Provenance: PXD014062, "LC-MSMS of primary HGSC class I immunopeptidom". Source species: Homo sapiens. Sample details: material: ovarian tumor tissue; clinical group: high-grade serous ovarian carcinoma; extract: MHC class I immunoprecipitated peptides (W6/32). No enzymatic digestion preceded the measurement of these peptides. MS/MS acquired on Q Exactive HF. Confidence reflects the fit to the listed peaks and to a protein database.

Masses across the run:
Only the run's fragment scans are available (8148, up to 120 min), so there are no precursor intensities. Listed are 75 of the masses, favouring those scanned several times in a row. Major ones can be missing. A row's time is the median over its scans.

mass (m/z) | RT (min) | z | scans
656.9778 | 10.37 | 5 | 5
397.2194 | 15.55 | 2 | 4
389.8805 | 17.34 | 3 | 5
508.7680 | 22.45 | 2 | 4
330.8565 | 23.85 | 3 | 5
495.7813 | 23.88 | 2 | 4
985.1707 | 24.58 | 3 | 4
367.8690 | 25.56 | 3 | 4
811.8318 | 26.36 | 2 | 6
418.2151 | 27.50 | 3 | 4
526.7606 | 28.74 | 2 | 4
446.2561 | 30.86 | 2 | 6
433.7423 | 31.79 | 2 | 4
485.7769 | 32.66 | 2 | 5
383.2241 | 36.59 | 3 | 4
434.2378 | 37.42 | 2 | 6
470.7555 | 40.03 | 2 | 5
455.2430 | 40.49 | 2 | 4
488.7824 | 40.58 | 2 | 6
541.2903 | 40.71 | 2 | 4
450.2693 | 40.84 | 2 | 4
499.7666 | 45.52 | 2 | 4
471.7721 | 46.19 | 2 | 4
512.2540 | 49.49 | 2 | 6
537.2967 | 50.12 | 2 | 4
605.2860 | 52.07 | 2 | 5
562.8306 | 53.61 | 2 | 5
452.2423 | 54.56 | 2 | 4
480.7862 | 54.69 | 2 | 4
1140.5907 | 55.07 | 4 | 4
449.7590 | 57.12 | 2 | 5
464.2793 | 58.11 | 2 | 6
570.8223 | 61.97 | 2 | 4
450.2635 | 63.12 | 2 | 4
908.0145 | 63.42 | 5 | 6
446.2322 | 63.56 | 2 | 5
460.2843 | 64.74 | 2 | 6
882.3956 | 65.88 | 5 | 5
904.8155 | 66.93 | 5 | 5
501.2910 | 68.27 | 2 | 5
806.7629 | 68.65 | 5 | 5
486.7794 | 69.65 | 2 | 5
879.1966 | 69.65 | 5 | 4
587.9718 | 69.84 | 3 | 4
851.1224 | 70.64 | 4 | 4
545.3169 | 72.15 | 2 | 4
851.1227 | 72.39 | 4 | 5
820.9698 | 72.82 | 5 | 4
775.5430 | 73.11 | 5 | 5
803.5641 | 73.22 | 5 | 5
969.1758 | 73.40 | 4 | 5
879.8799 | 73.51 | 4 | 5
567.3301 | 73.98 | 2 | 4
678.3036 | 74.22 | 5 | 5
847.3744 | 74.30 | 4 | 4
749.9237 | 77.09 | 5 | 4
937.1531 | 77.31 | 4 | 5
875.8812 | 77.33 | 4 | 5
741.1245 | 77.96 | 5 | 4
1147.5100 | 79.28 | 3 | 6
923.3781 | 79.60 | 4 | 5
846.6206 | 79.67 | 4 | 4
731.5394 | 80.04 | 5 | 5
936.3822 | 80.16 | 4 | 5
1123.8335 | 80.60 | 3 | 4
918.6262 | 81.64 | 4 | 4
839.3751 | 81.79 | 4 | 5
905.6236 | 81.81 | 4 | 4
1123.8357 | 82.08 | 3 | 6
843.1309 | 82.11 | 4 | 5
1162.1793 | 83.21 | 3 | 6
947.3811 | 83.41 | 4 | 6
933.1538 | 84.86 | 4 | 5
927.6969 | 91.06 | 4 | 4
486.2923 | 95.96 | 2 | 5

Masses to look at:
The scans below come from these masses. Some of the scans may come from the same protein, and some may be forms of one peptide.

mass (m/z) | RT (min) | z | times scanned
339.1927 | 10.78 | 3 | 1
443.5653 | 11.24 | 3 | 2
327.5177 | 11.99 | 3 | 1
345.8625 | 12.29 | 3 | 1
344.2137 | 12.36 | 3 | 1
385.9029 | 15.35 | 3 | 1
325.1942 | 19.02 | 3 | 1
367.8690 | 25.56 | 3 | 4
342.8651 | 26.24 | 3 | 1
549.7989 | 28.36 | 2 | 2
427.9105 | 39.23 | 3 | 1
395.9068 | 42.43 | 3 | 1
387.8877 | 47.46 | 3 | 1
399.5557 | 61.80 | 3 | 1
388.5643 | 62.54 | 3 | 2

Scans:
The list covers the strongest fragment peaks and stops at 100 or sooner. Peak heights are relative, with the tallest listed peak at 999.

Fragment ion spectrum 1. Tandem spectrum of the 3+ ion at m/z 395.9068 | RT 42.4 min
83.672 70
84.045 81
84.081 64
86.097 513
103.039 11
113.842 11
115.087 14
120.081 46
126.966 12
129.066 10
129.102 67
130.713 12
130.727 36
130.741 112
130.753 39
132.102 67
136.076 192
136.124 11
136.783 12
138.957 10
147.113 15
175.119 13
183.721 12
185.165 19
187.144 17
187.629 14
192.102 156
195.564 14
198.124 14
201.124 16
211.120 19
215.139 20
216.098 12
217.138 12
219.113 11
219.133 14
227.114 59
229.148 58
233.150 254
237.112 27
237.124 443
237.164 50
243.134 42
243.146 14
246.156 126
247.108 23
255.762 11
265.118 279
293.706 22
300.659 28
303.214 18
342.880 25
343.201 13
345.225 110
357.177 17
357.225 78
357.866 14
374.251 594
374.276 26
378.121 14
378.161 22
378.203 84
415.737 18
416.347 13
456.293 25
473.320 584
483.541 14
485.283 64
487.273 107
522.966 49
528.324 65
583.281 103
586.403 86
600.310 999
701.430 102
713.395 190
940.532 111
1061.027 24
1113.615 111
Peak identities:
84.045 immonium Q-NH3
84.081 immonium K-NH3
86.097 immonium L/I
129.102 y1-H2O
147.113 y1
187.629 y3(2+)
227.114 b2-NH3
237.164 y4(2+)
243.146 b4(2+)
293.706 y5(2+)
300.659 b5(2+)
303.214 y2
357.177 internal-IQD
357.225 b3
374.251 y3
456.293 y4-NH3
473.320 y4
485.283 b4
583.281 b5-NH3
586.403 y5
600.310 b5
701.430 y6
713.395 b6
Sequences that fit:
1. SRIQDLVARK	99%

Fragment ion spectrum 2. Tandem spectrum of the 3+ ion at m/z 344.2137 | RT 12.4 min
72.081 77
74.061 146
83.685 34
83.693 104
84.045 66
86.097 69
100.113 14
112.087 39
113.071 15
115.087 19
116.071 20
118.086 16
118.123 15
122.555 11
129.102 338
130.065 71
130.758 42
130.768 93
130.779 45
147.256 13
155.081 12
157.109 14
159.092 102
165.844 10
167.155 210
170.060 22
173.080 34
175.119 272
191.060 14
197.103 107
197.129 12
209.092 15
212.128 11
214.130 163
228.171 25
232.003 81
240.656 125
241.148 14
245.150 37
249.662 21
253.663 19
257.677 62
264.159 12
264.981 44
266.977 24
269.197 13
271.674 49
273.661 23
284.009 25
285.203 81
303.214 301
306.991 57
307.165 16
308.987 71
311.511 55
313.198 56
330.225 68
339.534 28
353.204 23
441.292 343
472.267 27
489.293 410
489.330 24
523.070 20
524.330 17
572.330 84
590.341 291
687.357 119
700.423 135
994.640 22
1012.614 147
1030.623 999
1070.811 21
Peak identities:
72.081 immonium V
74.061 immonium T
112.087 immonium R-NH3
157.109 y1-H2O
159.092 immonium W
175.119 y1
197.103 b2-NH3
214.130 b2
228.171 internal-VK
245.150 y3(2+)
271.674 b5(2+)
285.203 a3
303.214 y2
313.198 b3
441.292 b4
472.267 y3-NH3
489.293 y3
524.330 b5-H2O
572.330 y4-H2O
590.341 y4
700.423 y5-H2O
1030.623 precursor
Sequences that fit:
1. GRVKTWKR	99%

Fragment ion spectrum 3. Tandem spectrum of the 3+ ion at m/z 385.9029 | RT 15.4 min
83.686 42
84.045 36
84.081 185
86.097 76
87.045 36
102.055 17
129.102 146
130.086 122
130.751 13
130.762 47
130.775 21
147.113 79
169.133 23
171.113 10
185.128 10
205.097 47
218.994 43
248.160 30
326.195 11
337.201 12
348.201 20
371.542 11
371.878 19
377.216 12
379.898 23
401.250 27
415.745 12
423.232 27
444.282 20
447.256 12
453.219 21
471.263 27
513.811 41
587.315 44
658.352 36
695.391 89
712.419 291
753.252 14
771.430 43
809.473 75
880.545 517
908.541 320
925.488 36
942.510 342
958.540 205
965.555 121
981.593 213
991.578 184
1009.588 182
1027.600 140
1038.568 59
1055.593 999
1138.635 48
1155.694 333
Peak identities:
84.045 immonium Q-NH3
84.081 immonium K-NH3
86.097 immonium L/I
129.102 y1-H2O
130.086 y1-NH3
147.113 y1
248.160 y2
348.201 b6-NH3(2+)
379.898 precursor-H2O(3+)
444.282 y4
695.391 b6-NH3
712.419 b6
809.473 b7
880.545 a8
908.541 b8
981.593 a9
991.578 b9-H2O
1009.588 b9
1155.694 precursor
Sequences that fit:
1. SRLRAQPVTK	90%

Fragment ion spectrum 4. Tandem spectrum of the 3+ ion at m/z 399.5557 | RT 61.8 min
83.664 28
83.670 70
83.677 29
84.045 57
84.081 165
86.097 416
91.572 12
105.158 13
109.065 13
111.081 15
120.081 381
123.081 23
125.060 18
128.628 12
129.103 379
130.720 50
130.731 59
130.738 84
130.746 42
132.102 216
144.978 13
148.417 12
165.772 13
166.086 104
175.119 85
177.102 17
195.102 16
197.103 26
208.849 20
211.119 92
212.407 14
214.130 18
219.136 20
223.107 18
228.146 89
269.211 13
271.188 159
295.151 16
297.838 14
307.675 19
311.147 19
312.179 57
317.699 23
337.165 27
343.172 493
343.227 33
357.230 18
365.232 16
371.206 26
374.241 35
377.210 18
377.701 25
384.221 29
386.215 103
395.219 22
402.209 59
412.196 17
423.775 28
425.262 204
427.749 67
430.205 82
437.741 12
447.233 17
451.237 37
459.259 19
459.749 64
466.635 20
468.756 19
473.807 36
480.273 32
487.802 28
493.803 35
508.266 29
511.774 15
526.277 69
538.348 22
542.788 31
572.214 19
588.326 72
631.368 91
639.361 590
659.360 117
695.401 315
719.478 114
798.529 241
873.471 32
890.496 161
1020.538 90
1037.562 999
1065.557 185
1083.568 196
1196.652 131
Peak identities:
84.081 immonium K-NH3
86.097 immonium L/I
120.081 immonium F
132.102 y1
211.119 b2-NH3
228.146 b2
343.172 b3
377.210 b7-H2O(2+)
377.701 b7-NH3(2+)
386.215 b7(2+)
402.209 a4
412.196 b4-H2O
427.749 y7(2+)
430.205 b4
451.237 b8-NH3(2+)
459.749 b8(2+)
508.266 internal-GRFF
639.361 y5
1037.562 a9
1065.557 b9
1196.652 precursor
Sequences that fit:
1. ARDSKGRFFL	99%

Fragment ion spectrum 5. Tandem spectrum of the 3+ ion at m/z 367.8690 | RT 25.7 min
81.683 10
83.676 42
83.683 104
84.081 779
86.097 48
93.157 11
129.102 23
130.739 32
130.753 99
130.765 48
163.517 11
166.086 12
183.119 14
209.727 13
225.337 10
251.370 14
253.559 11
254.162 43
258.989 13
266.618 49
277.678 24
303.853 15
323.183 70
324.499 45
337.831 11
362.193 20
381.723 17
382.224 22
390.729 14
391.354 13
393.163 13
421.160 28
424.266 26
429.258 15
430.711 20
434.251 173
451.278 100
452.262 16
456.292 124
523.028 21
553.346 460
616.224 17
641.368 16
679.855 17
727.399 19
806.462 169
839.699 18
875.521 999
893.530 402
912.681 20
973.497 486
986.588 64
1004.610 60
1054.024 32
Peak identities: nothing assigned
Sequences that fit: unknown

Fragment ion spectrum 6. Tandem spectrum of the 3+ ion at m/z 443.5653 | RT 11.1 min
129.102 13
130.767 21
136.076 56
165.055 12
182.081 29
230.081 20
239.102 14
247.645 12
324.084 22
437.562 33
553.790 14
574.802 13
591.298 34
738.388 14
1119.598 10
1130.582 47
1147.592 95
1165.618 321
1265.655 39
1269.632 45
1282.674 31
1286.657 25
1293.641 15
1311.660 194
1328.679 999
Peak identities:
136.076 immonium Y
182.081 y1
239.102 y2
437.562 precursor-H2O(3+)
591.298 b4
738.388 y6
1130.582 b9-NH3
1328.679 precursor
Sequences that fit:
1. RRYDRKQSGY	90%

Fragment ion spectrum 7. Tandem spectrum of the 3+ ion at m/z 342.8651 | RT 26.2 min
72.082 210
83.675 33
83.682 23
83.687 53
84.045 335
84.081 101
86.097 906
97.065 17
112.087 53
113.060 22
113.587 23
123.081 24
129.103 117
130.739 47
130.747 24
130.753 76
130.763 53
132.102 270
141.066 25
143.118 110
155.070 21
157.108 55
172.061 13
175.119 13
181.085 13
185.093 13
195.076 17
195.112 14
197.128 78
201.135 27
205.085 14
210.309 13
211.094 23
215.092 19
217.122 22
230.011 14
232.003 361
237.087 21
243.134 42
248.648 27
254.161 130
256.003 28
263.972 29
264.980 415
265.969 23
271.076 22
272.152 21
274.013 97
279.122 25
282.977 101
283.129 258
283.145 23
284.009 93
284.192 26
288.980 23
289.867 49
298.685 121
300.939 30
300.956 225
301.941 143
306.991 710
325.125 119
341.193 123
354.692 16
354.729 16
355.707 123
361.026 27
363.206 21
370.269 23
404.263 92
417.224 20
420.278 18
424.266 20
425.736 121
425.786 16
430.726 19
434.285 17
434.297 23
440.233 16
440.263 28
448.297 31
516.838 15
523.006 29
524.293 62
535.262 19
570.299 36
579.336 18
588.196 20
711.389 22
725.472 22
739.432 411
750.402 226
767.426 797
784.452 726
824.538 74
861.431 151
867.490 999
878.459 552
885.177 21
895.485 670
Peak identities:
72.082 immonium V
84.045 immonium Q-NH3
86.097 immonium L/I
112.087 immonium R-NH3
132.102 y1
243.134 y2-NH3
254.161 b2
298.685 b5(2+)
341.193 b3
355.707 b6(2+)
440.263 b4
570.299 y5-NH3
579.336 b5-NH3
739.432 a7
750.402 b7-NH3
767.426 b7
867.490 a8
878.459 b8-NH3
895.485 b8
Sequences that fit:
1. RPSVRNGQL	99%

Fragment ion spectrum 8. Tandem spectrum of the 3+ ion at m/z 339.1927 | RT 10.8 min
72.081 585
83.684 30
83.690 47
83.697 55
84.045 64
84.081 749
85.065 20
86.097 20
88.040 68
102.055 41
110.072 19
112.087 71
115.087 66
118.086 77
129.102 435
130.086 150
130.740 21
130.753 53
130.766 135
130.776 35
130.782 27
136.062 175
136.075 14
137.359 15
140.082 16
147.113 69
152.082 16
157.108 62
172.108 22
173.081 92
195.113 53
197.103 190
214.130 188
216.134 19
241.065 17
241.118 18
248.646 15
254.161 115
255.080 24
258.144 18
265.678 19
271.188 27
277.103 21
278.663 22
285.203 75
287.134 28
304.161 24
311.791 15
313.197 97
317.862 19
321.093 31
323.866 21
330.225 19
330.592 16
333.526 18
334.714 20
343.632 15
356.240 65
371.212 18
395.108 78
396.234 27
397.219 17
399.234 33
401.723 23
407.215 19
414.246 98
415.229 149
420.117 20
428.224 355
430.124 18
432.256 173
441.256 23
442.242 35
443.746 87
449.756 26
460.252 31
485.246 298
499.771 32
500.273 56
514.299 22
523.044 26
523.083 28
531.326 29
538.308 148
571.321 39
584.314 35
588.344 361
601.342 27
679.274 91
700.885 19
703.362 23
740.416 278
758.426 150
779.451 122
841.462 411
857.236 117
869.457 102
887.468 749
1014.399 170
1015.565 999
Peak identities:
72.081 immonium V
84.045 immonium E-H2O
84.081 immonium K-NH3
88.040 immonium D
102.055 immonium E
112.087 immonium R-NH3
129.102 y1-H2O
130.086 y1-NH3
147.113 y1
197.103 b2-NH3
214.130 b2
258.144 y2-H2O
285.203 a3
313.197 b3
401.723 y7(2+)
414.246 y3-H2O
415.229 y3-NH3
428.224 b4
432.256 y3
442.242 internal-GVRE
485.246 b5
514.299 y4-NH3
531.326 y4
571.321 y5-NH3
584.314 b6
588.344 y5
740.416 b7
841.462 a8
869.457 b8
1015.565 precursor
Sequences that fit:
1. GRVDGVREK	99%

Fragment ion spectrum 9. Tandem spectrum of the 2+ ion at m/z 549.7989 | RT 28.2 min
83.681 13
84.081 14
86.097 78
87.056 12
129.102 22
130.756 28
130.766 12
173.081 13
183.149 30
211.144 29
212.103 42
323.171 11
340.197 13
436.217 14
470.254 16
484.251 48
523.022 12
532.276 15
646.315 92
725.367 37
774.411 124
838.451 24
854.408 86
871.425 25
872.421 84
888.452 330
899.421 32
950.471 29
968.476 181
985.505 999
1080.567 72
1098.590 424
Peak identities:
84.081 immonium K-NH3
86.097 immonium L/I
87.056 immonium N
183.149 a2
211.144 b2
212.103 internal-PN
340.197 internal-PNK
436.217 y7-NH3(2+)
484.251 b8(2+)
532.276 y4
646.315 y5
725.367 internal-PNKNRD
774.411 y6
838.451 b7
871.425 y7-NH3
888.452 y7
950.471 b8-NH3
968.476 y8-NH3
985.505 y8
1098.590 precursor
Sequences that fit:
1. LPNKNRDEL	99%

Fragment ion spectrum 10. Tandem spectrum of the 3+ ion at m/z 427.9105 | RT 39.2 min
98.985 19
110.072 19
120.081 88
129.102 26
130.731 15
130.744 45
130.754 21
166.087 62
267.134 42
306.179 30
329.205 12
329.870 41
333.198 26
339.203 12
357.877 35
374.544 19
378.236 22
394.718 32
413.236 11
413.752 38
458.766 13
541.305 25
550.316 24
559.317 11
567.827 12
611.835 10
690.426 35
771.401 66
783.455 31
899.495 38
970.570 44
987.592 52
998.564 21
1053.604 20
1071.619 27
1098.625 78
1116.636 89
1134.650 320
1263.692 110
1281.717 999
Peak identities:
120.081 immonium F
166.087 y1
267.134 y2
394.718 b6(2+)
458.766 b7(2+)
550.316 b9-NH3(2+)
771.401 b6-NH3
899.495 b7-NH3
998.564 b8-NH3
1098.625 b9-H2O
1116.636 b9
1281.717 precursor
Sequences that fit:
1. RRFGRDKVTF	90%

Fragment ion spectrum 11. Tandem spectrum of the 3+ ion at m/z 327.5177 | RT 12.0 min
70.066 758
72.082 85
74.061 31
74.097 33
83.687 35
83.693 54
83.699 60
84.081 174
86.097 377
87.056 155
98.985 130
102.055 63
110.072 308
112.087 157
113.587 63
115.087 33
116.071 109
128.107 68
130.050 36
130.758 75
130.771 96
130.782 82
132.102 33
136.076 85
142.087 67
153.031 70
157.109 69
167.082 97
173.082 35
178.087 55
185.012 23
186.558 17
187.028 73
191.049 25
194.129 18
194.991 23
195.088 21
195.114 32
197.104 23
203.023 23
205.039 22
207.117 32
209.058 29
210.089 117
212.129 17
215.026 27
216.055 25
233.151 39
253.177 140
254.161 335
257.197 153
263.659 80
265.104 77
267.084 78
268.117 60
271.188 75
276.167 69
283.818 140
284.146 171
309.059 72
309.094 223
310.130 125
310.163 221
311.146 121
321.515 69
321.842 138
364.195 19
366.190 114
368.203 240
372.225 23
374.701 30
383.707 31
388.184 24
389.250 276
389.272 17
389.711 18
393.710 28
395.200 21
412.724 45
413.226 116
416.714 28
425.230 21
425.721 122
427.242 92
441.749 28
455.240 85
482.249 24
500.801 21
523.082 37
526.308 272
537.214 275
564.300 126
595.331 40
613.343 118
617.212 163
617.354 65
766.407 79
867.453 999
Peak identities:
70.066 immonium P
74.061 immonium T
86.097 immonium L/I
87.056 immonium N
110.072 immonium H
112.087 immonium R-NH3
132.102 y1
233.151 y2
254.161 b2
263.659 y4(2+)
321.515 precursor-H2O(3+)
321.842 precursor-NH3(3+)
364.195 y6(2+)
366.190 b6-NH3(2+)
368.203 b3
372.225 y3-NH3
374.701 b6(2+)
389.250 y3
412.724 y7(2+)
416.714 b7-NH3(2+)
425.230 b7(2+)
427.242 a4
455.240 b4
482.249 internal-SHRT
526.308 y4
595.331 y5-H2O
613.343 y5
Sequences that fit:
1. RPNSHRTL	99%

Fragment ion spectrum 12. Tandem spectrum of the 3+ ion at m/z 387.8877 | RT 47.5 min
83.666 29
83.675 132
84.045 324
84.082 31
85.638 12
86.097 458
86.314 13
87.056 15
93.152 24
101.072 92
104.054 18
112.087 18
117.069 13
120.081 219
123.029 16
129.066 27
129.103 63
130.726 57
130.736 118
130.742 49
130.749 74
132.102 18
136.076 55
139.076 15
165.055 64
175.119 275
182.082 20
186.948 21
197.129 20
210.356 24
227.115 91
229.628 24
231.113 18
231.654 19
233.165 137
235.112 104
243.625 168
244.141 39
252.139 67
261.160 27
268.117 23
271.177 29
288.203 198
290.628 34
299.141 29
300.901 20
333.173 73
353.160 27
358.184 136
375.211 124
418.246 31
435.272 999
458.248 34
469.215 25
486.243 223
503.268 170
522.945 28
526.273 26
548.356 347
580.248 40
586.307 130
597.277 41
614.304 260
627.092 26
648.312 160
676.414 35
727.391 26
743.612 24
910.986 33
Peak identities:
84.045 immonium Q-NH3
86.097 immonium L/I
87.056 immonium N
101.072 immonium Q
112.087 immonium R-NH3
120.081 immonium F
175.119 y1
227.115 b2-NH3
233.165 internal-IF-CO
235.112 b4-NH3(2+)
243.625 b4(2+)
244.141 b2
261.160 internal-IF
271.177 y2-NH3
288.203 y2
299.141 b5-NH3(2+)
358.184 b3
418.246 y3-NH3
435.272 y3
458.248 a4
469.215 b4-NH3
486.243 b4
548.356 y4
586.307 a5
597.277 b5-NH3
614.304 b5
676.414 y5
727.391 b6
Sequences that fit:
1. SRNQQIFLR	99%

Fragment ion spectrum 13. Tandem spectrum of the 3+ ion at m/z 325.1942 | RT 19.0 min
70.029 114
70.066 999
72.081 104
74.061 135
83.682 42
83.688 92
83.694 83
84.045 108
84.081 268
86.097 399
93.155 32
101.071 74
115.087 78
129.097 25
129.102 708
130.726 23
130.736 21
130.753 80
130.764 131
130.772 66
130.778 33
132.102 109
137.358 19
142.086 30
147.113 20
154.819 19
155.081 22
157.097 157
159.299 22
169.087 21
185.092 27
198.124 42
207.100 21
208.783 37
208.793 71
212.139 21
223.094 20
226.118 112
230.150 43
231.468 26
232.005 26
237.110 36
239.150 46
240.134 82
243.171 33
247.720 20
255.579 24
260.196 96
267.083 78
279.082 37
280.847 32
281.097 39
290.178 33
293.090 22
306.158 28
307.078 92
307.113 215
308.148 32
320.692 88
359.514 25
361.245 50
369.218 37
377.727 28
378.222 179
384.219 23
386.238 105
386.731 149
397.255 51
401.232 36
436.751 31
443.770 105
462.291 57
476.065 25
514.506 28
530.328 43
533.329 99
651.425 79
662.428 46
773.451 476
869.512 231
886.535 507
Peak identities:
70.066 immonium P
74.061 immonium T
84.045 immonium Q-NH3
84.081 immonium K-NH3
86.097 immonium L/I
101.071 immonium Q
132.102 y1
157.097 a2
185.092 b2
243.171 y2-NH3
260.196 y2
361.245 y3
386.238 y7-H2O(2+)
386.731 y7-NH3(2+)
443.770 y8(2+)
462.291 y4
533.329 y5
869.512 y8-NH3
886.535 y8
Sequences that fit:
1. SPQKATTKL	99%

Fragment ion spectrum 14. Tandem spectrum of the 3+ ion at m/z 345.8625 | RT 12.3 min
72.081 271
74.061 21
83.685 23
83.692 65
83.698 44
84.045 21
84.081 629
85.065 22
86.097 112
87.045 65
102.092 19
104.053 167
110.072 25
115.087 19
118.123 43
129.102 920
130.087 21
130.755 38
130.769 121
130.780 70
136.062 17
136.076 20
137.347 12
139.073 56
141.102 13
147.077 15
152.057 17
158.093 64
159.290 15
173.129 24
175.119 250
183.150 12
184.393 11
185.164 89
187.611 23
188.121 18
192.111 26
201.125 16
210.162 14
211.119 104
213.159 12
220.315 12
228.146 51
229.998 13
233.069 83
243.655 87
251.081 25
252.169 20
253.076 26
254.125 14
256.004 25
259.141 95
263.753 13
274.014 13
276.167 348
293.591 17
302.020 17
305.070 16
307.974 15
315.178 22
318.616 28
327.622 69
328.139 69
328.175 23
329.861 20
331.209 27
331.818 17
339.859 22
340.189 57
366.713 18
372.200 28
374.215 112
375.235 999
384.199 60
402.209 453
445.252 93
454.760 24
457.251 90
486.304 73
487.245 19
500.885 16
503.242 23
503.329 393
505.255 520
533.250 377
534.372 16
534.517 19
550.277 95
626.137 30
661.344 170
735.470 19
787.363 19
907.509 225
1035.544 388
Peak identities:
72.081 immonium V
74.061 immonium T
84.081 immonium K-NH3
104.053 immonium M
158.093 b3(2+)
173.129 internal-VT-CO
175.119 y1
188.121 y3(2+)
201.125 internal-VT
211.119 b2-NH3
228.146 b2
243.655 y4-NH3(2+)
252.169 y4(2+)
259.141 y2-NH3
276.167 y2
315.178 b3
339.859 precursor-H2O(3+)
340.189 precursor-NH3(3+)
372.200 b7-NH3(2+)
374.215 a4
375.235 y3
384.199 b4-H2O
402.209 b4
486.304 y4-NH3
503.329 y4
505.255 a5
533.250 b5
661.344 b6
Sequences that fit:
1. ARSSMKVTR	99%

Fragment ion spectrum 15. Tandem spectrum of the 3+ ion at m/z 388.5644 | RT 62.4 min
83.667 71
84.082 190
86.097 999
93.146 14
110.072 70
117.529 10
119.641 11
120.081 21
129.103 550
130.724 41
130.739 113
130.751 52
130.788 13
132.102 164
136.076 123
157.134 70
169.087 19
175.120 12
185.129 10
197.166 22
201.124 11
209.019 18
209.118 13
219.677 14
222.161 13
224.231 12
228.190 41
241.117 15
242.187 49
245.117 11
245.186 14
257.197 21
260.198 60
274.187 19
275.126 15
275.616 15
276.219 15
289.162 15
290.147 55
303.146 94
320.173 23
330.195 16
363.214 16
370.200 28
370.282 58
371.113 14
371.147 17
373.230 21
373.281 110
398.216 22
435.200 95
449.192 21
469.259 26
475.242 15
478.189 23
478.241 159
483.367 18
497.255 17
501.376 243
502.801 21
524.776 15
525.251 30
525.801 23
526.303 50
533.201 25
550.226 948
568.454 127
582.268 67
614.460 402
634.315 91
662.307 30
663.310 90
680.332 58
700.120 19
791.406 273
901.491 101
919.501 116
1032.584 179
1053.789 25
Peak identities:
84.082 immonium K-NH3
86.097 immonium L/I
132.102 y1
136.076 immonium Y
242.187 internal-LK
245.186 y2
257.197 internal-KK
275.616 b4(2+)
303.146 b2-NH3
320.173 b2
370.282 internal-LKK
373.281 y3
435.200 b3
483.367 y4-H2O
501.376 y4
533.201 b4-NH3
550.226 b4
614.460 y5
663.310 b5
791.406 b6
901.491 b7-H2O
919.501 b7
1032.584 b8
Sequences that fit:
1. YRDDLKKLL	99%

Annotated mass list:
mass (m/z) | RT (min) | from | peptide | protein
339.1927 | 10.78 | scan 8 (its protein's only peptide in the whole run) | GRVDGVREK | FGF2 (rests on one peptide)
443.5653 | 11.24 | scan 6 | RRYDRKQSGY | RPL36A (or a close relative)
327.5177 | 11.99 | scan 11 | RPNSHRTL | PAF1
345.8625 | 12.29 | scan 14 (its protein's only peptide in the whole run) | ARSSMKVTR | SPSB3 (rests on one peptide)
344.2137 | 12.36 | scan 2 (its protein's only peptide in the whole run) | GRVKTWKR | CYTH1 (or a close relative) (rests on one peptide)
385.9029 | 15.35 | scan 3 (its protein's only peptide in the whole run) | SRLRAQPVTK | GIMAP8 (rests on one peptide)
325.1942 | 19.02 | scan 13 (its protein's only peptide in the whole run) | SPQKATTKL | CD300LF (rests on one peptide)
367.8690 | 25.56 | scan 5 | unknown | -
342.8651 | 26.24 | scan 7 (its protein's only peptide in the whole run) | RPSVRNGQL | ELP4 (rests on one peptide)
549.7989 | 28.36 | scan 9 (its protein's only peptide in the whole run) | LPNKNRDEL | TBXAS1 (rests on one peptide)
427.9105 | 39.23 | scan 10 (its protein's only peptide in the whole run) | RRFGRDKVTF | DOK2 (rests on one peptide)
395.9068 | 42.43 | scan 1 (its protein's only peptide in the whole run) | SRIQDLVARK | PLEKHO1 (rests on one peptide)
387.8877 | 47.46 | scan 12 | SRNQQIFLR | GRB2
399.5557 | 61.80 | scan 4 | ARDSKGRFFL | KCTD12
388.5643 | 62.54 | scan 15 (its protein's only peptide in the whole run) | YRDDLKKLL | S100A8 (rests on one peptide)